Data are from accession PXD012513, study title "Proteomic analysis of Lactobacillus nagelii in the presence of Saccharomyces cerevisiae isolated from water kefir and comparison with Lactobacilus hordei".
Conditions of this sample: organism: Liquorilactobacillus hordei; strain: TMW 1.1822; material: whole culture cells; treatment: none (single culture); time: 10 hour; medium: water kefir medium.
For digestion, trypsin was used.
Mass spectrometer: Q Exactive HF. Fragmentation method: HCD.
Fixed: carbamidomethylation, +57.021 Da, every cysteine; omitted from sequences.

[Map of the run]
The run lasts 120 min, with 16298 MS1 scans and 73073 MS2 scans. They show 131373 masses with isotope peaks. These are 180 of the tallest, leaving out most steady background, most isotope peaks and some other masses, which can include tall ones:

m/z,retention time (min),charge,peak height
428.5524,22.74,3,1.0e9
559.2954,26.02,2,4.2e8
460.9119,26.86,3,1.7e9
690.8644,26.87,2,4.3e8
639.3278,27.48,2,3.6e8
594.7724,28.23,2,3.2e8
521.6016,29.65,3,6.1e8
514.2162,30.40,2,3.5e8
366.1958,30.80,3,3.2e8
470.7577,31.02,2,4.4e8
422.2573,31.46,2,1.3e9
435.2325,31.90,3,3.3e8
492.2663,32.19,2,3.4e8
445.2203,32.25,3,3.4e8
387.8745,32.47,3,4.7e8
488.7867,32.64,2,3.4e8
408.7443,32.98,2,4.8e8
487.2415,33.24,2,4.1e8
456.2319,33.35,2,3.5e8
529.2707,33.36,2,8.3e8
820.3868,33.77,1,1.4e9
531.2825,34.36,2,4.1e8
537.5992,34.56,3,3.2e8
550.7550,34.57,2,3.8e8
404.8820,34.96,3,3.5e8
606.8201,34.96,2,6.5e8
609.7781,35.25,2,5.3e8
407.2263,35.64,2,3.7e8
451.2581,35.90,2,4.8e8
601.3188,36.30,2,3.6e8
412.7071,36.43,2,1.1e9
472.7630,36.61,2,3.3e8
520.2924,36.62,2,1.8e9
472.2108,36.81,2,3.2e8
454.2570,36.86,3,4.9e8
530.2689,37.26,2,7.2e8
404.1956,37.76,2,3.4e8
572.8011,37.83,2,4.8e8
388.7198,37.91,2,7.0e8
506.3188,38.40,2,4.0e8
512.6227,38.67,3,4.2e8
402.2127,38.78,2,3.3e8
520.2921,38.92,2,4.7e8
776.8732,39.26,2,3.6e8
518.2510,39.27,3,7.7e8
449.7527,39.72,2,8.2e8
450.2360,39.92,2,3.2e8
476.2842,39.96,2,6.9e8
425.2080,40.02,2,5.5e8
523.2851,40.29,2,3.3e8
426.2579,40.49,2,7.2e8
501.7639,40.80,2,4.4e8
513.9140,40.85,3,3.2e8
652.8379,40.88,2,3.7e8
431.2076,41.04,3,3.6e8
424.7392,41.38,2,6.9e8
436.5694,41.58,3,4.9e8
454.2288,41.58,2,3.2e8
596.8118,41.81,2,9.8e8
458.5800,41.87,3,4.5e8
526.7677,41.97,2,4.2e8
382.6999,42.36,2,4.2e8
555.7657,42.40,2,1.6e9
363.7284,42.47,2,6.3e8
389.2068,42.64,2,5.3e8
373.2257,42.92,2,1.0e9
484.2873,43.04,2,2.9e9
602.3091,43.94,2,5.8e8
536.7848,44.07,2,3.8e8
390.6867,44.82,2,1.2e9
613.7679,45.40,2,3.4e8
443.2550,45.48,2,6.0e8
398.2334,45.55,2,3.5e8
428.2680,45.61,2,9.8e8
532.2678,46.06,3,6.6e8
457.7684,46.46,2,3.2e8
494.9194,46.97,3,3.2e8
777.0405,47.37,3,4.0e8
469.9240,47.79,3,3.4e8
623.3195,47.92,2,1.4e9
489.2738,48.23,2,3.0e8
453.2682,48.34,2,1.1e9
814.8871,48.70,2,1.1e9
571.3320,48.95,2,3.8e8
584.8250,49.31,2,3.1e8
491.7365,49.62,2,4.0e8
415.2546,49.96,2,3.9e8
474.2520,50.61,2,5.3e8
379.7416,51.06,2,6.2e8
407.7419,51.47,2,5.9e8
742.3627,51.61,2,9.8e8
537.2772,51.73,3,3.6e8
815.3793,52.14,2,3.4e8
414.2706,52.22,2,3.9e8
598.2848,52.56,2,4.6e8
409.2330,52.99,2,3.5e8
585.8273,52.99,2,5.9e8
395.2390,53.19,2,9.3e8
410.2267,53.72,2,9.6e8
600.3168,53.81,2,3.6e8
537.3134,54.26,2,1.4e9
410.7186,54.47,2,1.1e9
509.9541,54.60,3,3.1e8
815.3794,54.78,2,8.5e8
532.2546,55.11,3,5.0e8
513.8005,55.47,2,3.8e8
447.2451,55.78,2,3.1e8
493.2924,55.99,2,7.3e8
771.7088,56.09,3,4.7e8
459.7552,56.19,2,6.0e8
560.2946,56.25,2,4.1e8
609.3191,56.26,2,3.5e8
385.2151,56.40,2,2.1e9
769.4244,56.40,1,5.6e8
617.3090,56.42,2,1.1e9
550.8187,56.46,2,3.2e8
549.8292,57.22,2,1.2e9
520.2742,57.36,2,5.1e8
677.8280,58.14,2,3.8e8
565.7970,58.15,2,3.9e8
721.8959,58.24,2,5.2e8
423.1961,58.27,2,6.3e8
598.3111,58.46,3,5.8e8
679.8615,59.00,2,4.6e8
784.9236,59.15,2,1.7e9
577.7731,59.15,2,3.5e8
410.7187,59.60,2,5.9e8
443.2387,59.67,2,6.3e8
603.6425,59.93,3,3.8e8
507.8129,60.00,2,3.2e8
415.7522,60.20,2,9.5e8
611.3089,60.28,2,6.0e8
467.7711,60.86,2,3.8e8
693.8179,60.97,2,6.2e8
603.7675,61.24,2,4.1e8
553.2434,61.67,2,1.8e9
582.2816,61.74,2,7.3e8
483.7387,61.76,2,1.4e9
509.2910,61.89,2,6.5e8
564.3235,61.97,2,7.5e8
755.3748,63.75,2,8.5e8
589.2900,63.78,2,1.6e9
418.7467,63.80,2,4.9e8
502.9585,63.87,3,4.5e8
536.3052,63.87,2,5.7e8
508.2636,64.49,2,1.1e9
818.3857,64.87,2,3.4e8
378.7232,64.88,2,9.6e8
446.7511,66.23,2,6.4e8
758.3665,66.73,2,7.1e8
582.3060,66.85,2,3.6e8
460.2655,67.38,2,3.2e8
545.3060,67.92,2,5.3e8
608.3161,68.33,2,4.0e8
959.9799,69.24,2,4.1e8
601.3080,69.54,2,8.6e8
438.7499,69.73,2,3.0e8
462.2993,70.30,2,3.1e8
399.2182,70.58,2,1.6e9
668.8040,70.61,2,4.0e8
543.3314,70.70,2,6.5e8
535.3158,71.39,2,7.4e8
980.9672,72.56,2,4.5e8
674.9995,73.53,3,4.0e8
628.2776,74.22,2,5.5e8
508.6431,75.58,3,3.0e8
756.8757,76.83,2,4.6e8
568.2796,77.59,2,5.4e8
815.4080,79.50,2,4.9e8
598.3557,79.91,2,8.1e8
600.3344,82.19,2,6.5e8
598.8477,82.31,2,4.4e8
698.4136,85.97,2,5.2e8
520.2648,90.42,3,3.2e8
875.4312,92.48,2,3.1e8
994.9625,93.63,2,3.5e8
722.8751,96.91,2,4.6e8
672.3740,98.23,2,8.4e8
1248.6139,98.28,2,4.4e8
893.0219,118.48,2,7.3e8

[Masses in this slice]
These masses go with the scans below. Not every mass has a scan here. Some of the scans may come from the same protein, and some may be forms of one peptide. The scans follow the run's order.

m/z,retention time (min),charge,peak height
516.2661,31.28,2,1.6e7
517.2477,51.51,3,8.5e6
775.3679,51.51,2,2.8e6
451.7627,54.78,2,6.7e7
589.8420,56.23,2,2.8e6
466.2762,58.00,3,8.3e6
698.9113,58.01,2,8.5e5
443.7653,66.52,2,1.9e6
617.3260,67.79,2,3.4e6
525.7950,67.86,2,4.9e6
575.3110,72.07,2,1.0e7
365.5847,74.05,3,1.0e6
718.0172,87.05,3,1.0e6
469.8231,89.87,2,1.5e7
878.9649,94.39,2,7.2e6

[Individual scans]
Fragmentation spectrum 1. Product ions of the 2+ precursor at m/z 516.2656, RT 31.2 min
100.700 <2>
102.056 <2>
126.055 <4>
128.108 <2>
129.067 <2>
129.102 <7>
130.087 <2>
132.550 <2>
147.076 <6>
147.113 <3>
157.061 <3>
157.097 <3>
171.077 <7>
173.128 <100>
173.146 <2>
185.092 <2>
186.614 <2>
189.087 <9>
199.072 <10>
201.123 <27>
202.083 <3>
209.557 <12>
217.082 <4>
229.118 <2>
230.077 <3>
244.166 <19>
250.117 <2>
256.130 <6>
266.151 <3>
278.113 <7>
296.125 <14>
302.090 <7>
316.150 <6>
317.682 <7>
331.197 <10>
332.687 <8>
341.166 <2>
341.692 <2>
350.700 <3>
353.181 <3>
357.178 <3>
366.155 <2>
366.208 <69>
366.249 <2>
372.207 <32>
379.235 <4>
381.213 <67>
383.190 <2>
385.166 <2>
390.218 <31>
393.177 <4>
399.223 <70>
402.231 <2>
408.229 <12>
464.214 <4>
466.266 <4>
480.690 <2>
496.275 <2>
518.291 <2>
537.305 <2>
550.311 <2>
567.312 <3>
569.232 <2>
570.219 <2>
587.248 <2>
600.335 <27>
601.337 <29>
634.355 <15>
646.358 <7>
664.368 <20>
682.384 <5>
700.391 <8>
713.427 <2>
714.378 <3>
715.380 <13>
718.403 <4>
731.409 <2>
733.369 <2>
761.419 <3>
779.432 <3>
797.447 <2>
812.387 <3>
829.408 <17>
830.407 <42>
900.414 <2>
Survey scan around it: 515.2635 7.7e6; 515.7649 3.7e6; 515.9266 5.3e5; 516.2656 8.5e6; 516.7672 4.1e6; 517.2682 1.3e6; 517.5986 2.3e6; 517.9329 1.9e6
What each peak is: 147.113 (y_1 +K) | 244.166 (y_2 +P) | 331.197 (y_3 +S) | 402.231 (y_4 +A) | 600.335 (y_6 +PT) | 714.378 (y_7 +N) | 829.408 (y_8 +D) | 201.123 (b_2 +SL) | 316.150 (b_3 +D) | 129.102 (y_1-H2O) | 130.087 (y_1-NH3) | 173.128 (a_2) | 256.130 (internal-ASP) | 357.178 (internal-PTAS) | 601.337 (y_6+i) | 715.380 (y_7+i) | 830.407 (y_8+i)
Best candidate: SLDNPTASPK picked at isotope +2, probability 99%

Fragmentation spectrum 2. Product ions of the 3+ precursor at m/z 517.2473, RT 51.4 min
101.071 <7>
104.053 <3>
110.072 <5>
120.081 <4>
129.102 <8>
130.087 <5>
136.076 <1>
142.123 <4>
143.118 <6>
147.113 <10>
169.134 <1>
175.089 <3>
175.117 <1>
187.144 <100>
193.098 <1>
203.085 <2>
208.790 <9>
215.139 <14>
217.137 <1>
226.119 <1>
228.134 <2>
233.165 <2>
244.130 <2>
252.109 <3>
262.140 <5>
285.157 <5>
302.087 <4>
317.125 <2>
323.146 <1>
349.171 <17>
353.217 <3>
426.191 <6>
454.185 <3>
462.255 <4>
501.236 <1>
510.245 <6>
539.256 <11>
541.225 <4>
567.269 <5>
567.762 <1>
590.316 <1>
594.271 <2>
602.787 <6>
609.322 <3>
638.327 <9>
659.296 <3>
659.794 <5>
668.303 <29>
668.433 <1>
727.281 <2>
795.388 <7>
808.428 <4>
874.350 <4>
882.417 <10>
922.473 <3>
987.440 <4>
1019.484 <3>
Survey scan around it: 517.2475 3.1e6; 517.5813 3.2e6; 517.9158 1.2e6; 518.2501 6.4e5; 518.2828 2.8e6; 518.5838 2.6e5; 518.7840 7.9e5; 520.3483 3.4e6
What each peak is: 147.113 (y_1 +K) | 262.140 (y_2 +D) | 349.171 (y_3 +S) | 175.089 (y_3²⁺) | 462.255 (y_4 +I) | 609.322 (y_5 +F) | 795.388 (y_7 +GE) | 882.417 (y_8 +S) | 1019.484 (y_9 +H) | 510.245 (y_9²⁺) | 567.269 (y_10²⁺ +N) | 602.787 (y_11²⁺ +A) | 668.303 (y_12²⁺ +M) | 215.139 (b_2 +TI) | 129.102 (y_1-H2O) | 130.087 (y_1-NH3) | 244.130 (y_2-H2O) | 501.236 (y_9-H2O²⁺) | 594.271 (y_11-NH3²⁺) | 659.296 (y_12-H2O²⁺) | 659.794 (y_12-NH3²⁺) | 187.144 (a_2) | 203.085 (internal-MA) | 252.109 (internal-NH) | 317.125 (internal-MAN) | 323.146 (internal-ANH) | 454.185 (internal-MANH) | 104.053 (immonium M) | 110.072 (immonium H) | 120.081 (immonium F)
Best candidate: TIMANHSGEFISDK, probability 99%

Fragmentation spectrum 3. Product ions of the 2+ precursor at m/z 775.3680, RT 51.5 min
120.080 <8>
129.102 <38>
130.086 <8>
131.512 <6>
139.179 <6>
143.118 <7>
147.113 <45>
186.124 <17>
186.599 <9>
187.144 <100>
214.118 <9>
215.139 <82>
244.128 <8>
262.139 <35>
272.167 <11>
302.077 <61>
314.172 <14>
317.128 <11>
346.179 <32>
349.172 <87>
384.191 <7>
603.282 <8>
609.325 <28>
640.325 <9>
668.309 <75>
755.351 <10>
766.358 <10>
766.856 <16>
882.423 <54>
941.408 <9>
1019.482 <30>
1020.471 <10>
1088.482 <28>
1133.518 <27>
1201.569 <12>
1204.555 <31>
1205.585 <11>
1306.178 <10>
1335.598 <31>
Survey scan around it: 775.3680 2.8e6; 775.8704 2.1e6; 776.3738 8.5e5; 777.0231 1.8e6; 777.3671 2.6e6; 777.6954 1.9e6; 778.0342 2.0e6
Same neutral mass as scan 2, at another charge and at about the same time. The peaks in common include scan 2's b_2, y_1, y_2, y_3, y_5, y_8 and y_9.
What each peak is: 147.113 (y_1 +K) | 262.139 (y_2 +D) | 349.172 (y_3 +S) | 609.325 (y_5 +FI) | 882.423 (y_8 +SGE) | 1019.482 (y_9 +H) | 1133.518 (y_10 +N) | 1204.555 (y_11 +A) | 1335.598 (y_12 +M) | 215.139 (b_2 +TI) | 346.179 (b_3 +M) | 668.309 (b_6 +ANH) | 755.351 (b_7 +S) | 941.408 (b_9 +GE) | 1088.482 (b_10 +F) | 1201.569 (b_11 +I) | 129.102 (y_1-H2O) | 130.086 (y_1-NH3) | 244.128 (y_2-H2O) | 187.144 (a_2) | 640.325 (a_6) | 766.358 (p-H2O²⁺) | 766.856 (p-NH3²⁺) | 317.128 (internal-MAN) | 120.080 (immonium F)
Best candidate: TIMANHSGEFISDK, probability 99%

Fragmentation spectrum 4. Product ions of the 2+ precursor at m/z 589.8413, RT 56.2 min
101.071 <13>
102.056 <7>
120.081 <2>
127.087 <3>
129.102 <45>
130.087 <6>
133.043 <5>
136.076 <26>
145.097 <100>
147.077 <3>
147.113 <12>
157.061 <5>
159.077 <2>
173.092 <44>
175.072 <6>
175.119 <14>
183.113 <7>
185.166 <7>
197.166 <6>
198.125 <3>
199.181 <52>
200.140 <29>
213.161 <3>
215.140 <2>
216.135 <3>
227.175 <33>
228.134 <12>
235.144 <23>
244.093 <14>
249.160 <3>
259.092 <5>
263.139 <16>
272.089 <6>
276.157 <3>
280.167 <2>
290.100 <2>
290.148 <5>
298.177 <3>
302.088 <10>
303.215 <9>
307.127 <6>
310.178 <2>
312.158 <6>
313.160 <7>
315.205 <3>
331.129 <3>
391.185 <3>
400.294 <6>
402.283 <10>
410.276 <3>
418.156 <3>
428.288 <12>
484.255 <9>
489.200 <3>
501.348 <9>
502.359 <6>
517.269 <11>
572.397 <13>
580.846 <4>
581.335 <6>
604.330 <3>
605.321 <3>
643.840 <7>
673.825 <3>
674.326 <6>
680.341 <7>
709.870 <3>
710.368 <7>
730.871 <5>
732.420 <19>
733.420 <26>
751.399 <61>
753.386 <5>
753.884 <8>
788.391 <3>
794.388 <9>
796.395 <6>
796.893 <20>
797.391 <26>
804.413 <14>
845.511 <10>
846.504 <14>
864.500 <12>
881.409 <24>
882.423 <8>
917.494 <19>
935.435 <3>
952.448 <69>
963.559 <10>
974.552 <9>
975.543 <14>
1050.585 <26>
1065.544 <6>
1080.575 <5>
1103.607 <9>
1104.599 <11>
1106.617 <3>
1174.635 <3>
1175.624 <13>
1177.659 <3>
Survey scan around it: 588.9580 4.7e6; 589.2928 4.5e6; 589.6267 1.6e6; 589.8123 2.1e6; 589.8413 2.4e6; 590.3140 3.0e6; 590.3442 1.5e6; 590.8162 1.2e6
What each peak is: 147.113 (y_1 +K) | 310.178 (y_2 +Y) | 751.399 (y_7) | 963.559 (y_9 +VL) | 1050.585 (y_10 +S) | 216.135 (b_2 +KS) | 315.205 (b_3 +V) | 428.288 (b_4 +L) | 129.102 (y_1-H2O) | 130.087 (y_1-NH3) | 198.125 (b_2-H2O) | 298.177 (b_3-NH3) | 410.276 (b_4-H2O) | 400.294 (a_4) | 580.846 (p-H2O²⁺) | 581.335 (p-NH3²⁺) | 136.076 (immonium Y)
Best candidate: KSVLPGISSYK, probability 99%
Likely interfering peptide: LLASNYNIDR [z=2] - 175.119 (y_1) | 227.175 (b_2) | 290.148 (y_2) | 680.341 (y_5) | 794.388 (y_6) | 881.409 (y_7) | 952.448 (y_8) | 1065.544 (y_9)

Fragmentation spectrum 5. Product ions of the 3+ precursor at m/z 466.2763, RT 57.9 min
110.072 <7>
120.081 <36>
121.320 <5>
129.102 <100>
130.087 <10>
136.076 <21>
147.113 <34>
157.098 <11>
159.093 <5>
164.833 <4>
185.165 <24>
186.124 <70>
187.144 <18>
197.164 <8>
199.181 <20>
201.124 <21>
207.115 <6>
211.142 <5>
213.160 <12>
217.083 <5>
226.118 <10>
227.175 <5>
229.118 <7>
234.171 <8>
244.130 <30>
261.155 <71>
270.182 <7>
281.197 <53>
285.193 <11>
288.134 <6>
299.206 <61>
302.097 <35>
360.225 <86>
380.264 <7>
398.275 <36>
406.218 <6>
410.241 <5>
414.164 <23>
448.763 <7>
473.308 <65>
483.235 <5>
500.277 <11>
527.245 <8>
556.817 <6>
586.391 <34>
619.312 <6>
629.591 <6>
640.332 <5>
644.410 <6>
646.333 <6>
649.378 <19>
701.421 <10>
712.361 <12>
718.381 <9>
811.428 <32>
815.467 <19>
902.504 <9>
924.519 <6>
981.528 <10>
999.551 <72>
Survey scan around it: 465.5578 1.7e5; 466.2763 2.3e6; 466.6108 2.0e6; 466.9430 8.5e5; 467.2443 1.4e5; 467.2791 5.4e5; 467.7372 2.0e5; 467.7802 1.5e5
What each peak is: 147.113 (y_1 +K) | 261.155 (y_2 +N) | 360.225 (y_3 +V) | 473.308 (y_4 +I) | 586.391 (y_5 +L) | 701.421 (y_6 +D) | 815.467 (y_8 +GG) | 902.504 (y_9 +S) | 999.551 (y_10 +P) | 500.277 (y_10²⁺) | 556.817 (y_11²⁺ +L) | 649.378 (y_13²⁺ +GK) | 157.098 (b_2 +VG) | 285.193 (b_3 +K) | 398.275 (b_4 +L) | 811.428 (b_9) | 406.218 (b_9²⁺) | 924.519 (b_10 +L) | 130.087 (y_1-NH3) | 244.130 (y_2-NH3) | 981.528 (y_10-H2O) | 380.264 (b_4-H2O) | 129.102 (a_2) | 185.165 (internal-IV-CO) | 186.124 (internal-GK) | 199.181 (internal-LI-CO) | 201.124 (internal-DL-CO) | 211.142 (internal-LP) | 213.160 (internal-IV) | 227.175 (internal-LI) | 229.118 (internal-DL) | 299.206 (internal-GKL) | 414.164 (internal-PSGGD) | 527.245 (internal-PSGGDL)
Best candidate: VGKLPSGGDLIVNK, probability 99%

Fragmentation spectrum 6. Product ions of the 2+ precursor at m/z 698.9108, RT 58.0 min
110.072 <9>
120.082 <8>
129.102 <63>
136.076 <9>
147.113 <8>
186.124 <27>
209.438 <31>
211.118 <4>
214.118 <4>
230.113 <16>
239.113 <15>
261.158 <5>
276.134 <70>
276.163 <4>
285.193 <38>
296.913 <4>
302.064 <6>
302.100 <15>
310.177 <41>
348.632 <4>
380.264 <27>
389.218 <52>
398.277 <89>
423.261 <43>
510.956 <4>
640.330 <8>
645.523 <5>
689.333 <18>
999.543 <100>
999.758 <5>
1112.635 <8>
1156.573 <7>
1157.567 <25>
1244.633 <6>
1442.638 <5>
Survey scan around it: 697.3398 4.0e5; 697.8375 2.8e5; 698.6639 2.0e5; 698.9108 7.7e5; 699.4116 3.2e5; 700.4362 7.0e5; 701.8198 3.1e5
The same neutral mass as scan 5, in a different charge state and at about the same time. Recurring here: scan 5's b_3, b_4, y_1, y_2 and y_10.
What each peak is: 147.113 (y_1 +K) | 261.158 (y_2 +N) | 999.543 (y_10) | 1112.635 (y_11 +L) | 285.193 (b_3 +VGK) | 398.277 (b_4 +L) | 380.264 (b_4-H2O) | 129.102 (a_2) | 186.124 (internal-GK) | 214.118 (internal-VN)
Best candidate: VGKLPSGGDLIVNK, probability 90%

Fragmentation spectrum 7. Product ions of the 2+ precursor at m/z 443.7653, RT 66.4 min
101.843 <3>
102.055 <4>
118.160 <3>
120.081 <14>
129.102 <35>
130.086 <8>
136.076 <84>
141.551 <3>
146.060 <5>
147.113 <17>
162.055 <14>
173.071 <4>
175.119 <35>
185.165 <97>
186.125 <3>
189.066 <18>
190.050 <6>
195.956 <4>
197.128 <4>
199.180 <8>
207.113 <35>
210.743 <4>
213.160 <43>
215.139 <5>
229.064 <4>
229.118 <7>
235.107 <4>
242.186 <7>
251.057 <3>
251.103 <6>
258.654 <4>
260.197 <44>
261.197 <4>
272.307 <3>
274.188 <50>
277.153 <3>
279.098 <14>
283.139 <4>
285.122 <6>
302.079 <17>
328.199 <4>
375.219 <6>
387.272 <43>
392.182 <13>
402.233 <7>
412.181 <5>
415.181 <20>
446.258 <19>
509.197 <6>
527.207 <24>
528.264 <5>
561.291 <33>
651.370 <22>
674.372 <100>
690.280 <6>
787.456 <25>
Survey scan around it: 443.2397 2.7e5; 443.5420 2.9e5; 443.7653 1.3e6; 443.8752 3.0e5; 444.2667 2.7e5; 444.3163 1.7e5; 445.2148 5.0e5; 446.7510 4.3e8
What each peak is: 147.113 (y_1 +K) | 260.197 (y_2 +L) | 375.219 (y_3 +D) | 446.258 (y_4 +A) | 561.291 (y_5 +D) | 674.372 (y_6 +L) | 787.456 (y_7 +L) | 213.160 (b_2 +VL) | 129.102 (y_1-H2O) | 130.086 (y_1-NH3) | 242.186 (y_2-H2O) | 185.165 (a_2) | 229.118 (internal-LD) | 415.181 (internal-LDAD)
Best candidate: VLLDADLK, probability 99%

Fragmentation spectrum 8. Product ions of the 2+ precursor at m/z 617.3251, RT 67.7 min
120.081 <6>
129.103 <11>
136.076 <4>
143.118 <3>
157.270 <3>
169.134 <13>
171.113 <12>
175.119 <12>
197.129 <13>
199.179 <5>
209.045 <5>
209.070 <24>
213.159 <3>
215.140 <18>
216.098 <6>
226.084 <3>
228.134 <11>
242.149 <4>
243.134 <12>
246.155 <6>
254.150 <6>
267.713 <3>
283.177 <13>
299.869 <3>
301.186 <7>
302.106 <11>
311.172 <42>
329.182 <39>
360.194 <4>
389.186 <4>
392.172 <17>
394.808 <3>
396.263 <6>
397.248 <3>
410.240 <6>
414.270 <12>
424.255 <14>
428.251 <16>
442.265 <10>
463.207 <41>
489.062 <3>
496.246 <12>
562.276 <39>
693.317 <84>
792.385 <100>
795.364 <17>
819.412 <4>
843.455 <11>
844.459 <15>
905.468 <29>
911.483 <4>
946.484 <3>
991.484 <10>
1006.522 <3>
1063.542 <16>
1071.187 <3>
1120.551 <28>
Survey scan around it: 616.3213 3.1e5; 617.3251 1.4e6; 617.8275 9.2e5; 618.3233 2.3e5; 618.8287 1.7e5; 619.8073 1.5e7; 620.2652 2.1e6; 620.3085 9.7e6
What each peak is: 175.119 (y_1 +R) | 392.172 (y_3 +GC) | 463.207 (y_4 +A) | 562.276 (y_5 +V) | 693.317 (y_6 +M) | 792.385 (y_7 +V) | 905.468 (y_8 +I) | 1006.522 (y_9 +T) | 1063.542 (y_10 +G) | 1120.551 (y_11 +G) | 171.113 (b_2 +IG) | 228.134 (b_3 +G) | 329.182 (b_4 +T) | 442.265 (b_5 +I) | 311.172 (b_4-H2O) | 424.255 (b_5-H2O) | 143.118 (a_2) | 301.186 (a_4) | 414.270 (a_5) | 197.129 (internal-TI-H2O) | 213.159 (internal-IV) | 215.140 (internal-TI) | 216.098 (internal-GGT)
Best candidate: IGGTIVMVAGCR, probability 99%

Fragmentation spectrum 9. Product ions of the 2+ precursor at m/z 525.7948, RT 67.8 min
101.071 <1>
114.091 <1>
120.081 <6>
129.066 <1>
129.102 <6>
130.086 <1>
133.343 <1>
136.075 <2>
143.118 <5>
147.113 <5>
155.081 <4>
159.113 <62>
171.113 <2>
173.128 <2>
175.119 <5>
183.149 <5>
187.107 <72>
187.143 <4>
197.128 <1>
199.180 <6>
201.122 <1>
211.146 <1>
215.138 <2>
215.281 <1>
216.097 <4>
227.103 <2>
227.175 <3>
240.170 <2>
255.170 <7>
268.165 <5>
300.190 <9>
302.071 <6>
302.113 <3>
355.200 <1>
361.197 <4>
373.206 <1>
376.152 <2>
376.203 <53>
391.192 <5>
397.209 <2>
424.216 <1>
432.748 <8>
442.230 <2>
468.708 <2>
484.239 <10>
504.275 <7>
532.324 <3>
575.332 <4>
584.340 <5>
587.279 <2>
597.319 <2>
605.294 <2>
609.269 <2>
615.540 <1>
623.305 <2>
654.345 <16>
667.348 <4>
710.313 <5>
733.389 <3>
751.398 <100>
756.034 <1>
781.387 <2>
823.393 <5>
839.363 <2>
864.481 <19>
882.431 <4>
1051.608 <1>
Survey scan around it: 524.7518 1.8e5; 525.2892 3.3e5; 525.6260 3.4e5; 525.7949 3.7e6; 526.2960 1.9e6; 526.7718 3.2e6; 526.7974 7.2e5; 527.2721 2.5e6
Against scan 4, this peptide measures about 128.09 Da lighter. The peaks in common include that scan's y_1 and y_7. Shifted by that mass: that scan's b_3 to 187.107 (b_2 here), b_4 to 300.190 (b_3 here).
What each peak is: 147.113 (y_1 +K) | 397.209 (y_3 +SY) | 484.239 (y_4 +S) | 597.319 (y_5 +I) | 654.345 (y_6 +G) | 751.398 (y_7 +P) | 376.203 (y_7²⁺) | 864.481 (y_8 +L) | 432.748 (y_8²⁺) | 187.107 (b_2 +SV) | 300.190 (b_3 +L) | 129.102 (y_1-H2O) | 130.086 (y_1-NH3) | 733.389 (y_7-H2O) | 159.113 (a_2) | 155.081 (internal-PG) | 173.128 (internal-IS-CO) | 201.122 (internal-IS) | 268.165 (internal-LPG) | 355.200 (internal-PGIS) | 442.230 (internal-PGISS) | 605.294 (internal-PGISSY) | 136.075 (immonium Y)
Best candidate: SVLPGISSYK, probability 99%
Likely interfering peptide: GLTNYLTDR [z=2] - 171.113 (b_2) | 175.119 (y_1) | 391.192 (y_3) | 504.275 (y_4) | 781.387 (y_6) | 882.431 (y_7)

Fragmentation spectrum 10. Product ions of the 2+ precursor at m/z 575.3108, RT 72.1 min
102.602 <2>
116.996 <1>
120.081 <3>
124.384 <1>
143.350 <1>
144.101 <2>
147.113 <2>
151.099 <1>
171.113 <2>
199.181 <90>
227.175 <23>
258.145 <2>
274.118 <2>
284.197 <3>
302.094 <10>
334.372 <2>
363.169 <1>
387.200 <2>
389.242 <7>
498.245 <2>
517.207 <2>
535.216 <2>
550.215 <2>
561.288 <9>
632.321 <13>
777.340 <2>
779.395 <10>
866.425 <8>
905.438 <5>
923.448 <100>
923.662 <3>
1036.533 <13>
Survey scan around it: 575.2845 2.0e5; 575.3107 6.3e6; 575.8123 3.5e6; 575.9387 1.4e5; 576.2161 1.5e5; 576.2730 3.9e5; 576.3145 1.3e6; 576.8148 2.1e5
What each peak is: 147.113 (y_1 +K) | 389.242 (y_3 +LE) | 561.288 (y_5 +GD) | 632.321 (y_6 +A) | 779.395 (y_7 +F) | 866.425 (y_8 +S) | 923.448 (y_9 +G) | 1036.533 (y_10 +I) | 227.175 (b_2 +II) | 284.197 (b_3 +G) | 258.145 (y_2-H2O) | 905.438 (y_9-H2O) | 199.181 (a_2) | 171.113 (internal-IG) | 363.169 (internal-GSFA) | 120.081 (immonium F)
Best candidate: IIGSFAGDLEK, probability 99%

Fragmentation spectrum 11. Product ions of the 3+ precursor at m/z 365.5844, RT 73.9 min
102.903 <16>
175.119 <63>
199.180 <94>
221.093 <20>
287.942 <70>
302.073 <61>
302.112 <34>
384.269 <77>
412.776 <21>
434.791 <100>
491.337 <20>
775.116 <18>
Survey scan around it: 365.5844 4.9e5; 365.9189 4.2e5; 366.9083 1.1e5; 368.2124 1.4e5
What each peak is: 175.119 (y_1 +R) | 384.269 (y_6²⁺) | 434.791 (y_7²⁺ +T) | 491.337 (y_8²⁺ +I) | 199.180 (a_2)
Best candidate: IITPILLRR, probability 90%

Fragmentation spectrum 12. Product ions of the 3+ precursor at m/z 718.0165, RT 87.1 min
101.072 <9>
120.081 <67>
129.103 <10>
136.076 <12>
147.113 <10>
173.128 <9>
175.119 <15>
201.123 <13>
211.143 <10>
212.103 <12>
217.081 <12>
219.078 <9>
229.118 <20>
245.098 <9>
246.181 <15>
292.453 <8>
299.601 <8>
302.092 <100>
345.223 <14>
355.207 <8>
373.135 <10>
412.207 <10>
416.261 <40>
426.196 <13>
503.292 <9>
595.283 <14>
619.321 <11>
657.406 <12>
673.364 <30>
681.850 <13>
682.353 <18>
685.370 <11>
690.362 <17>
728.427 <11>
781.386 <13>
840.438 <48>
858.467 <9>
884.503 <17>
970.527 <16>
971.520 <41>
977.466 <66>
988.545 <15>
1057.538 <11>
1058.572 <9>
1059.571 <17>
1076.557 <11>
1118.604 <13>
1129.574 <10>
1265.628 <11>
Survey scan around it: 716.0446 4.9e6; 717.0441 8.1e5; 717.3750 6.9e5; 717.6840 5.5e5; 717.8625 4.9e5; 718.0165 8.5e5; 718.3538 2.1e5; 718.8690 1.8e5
What each peak is: 147.113 (y_1 +K) | 355.207 (y_3 +HA) | 619.321 (y_5 +TY) | 690.362 (y_6 +A) | 977.466 (y_9 +SEA) | 1076.557 (y_10 +V) | 229.118 (b_2 +ID) | 129.103 (y_1-H2O) | 201.123 (a_2) | 373.135 (internal-DEQ) | 101.072 (immonium Q) | 120.081 (immonium F) | 136.076 (immonium Y)
Best candidate: IDEQNFAGSLVSEAATYHAK picked at isotope +1, probability 90%

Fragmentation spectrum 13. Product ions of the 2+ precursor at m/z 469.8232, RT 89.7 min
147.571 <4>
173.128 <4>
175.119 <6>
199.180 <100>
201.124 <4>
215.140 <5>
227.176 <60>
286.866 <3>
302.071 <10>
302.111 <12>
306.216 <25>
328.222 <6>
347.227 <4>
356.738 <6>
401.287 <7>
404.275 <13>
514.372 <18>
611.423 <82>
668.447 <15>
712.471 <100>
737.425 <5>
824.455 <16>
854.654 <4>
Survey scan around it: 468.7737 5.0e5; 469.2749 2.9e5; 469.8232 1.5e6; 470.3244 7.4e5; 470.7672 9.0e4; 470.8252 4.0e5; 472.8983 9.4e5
Against scan 11, the neutral mass is about 156.10 Da lighter. Shared peaks include that scan's y_1. Shifted by that mass, divided by the ion's charge: that scan's y_6²⁺ to 306.216 (y_5²⁺ here), y_7²⁺ to 356.738 (y_6²⁺ here).
What each peak is: 175.119 (y_1 +R) | 401.287 (y_3 +LL) | 514.372 (y_4 +I) | 611.423 (y_5 +P) | 306.216 (y_5²⁺) | 712.471 (y_6 +T) | 356.738 (y_6²⁺) | 227.176 (b_2 +II) | 328.222 (b_3 +T) | 404.275 (y_7-H2O²⁺) | 199.180 (a_2) | 215.140 (internal-IT)
Best candidate: IITPILLR, probability 99%

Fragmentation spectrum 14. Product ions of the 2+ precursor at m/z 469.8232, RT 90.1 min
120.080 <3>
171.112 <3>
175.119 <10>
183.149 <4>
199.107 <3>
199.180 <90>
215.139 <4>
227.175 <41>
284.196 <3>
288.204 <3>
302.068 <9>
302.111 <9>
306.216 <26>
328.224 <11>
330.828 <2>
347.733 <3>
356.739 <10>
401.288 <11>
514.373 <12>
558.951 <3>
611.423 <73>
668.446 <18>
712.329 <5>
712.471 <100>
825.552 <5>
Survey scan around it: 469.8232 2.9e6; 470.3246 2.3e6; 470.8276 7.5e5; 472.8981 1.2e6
Same precursor as scan 13 and at about the same time. Recurring here: scan 13's b_3, y_1, y_3, y_4, y_5, y_5²⁺, y_6 and y_6²⁺.
What each peak is: 175.119 (y_1 +R) | 288.204 (y_2 +L) | 401.288 (y_3 +L) | 514.373 (y_4 +I) | 611.423 (y_5 +P) | 306.216 (y_5²⁺) | 712.471 (y_6 +T) | 356.739 (y_6²⁺) | 825.552 (y_7 +I) | 227.175 (b_2 +II) | 328.224 (b_3 +T) | 347.733 (y_6-H2O²⁺) | 199.180 (a_2) | 171.112 (internal-TP-CO) | 199.107 (internal-TP) | 215.139 (internal-IT)
Best candidate: IITPILLR, probability 99%

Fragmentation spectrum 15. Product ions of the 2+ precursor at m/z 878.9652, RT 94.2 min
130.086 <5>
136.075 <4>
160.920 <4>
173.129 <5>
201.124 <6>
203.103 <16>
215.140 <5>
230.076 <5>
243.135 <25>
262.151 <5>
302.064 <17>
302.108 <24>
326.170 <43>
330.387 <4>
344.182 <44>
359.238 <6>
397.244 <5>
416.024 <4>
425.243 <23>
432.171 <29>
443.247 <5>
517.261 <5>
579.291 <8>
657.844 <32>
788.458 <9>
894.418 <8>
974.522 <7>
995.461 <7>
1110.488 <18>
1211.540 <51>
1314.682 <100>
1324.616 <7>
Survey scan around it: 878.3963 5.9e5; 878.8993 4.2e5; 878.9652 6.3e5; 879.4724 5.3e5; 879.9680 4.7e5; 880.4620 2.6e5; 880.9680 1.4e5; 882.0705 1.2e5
What each peak is: 359.238 (y_3 +LAR) | 788.458 (y_7) | 1314.682 (y_11) | 657.844 (y_11²⁺) | 243.135 (b_2 +LE) | 344.182 (b_3 +T) | 443.247 (b_4 +V) | 326.170 (b_3-H2O) | 425.243 (b_4-H2O) | 215.140 (a_2) | 173.129 (internal-TV-CO) | 201.124 (internal-TV)
Best candidate: LETVPDQWTSQILAR, probability 90%

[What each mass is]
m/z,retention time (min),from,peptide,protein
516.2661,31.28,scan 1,SLDNPTASPK picked at isotope +2,Lactate racemization operon protein LarA (A0A3Q8CL06)
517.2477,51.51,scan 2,TIMANHSGEFISDK,Lactate racemization operon protein LarA (A0A3Q8CL06)
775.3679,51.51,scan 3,TIMANHSGEFISDK,Lactate racemization operon protein LarA (A0A3Q8CL06)
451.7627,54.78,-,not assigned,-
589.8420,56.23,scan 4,KSVLPGISSYK,Lactate racemization operon protein LarA (A0A3Q8CL06)
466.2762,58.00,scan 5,VGKLPSGGDLIVNK,Lactate racemization operon protein LarA (A0A3Q8CL06)
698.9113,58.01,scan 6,VGKLPSGGDLIVNK,Lactate racemization operon protein LarA (A0A3Q8CL06)
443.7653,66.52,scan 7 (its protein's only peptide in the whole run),VLLDADLK,Prolyl-tRNA editing protein (A0A3Q8CK87) (rests on one peptide)
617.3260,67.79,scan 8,IGGTIVMVAGCR,Lactate racemization operon protein LarA (A0A3Q8CL06)
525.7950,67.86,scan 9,SVLPGISSYK,Lactate racemization operon protein LarA (A0A3Q8CL06)
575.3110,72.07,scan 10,IIGSFAGDLEK,Lactate racemization operon protein LarA (A0A3Q8CL06)
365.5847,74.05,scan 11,IITPILLRR,Lactate racemization operon protein LarA (A0A3Q8CL06)
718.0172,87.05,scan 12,IDEQNFAGSLVSEAATYHAK picked at isotope +1,Lactate racemization operon protein LarA (A0A3Q8CL06)
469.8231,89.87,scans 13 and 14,IITPILLR,Lactate racemization operon protein LarA (A0A3Q8CL06)
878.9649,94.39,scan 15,LETVPDQWTSQILAR,Lactate racemization operon protein LarA (A0A3Q8CL06)

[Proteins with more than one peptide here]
- Scans 1, 2, 3, 4, 5, 6, 8, 9, 10, 11, 12, 13, 14 and 15: 11 peptides of Lactate racemization operon protein LarA (BSQ49_00445, A0A3Q8CL06, Liquorilactobacillus hordei). These scans cover residues 17-36, 46-55, 81-89, 144-157, 184-208, 247-257, 309-320 and 351-365 of its 427 residues.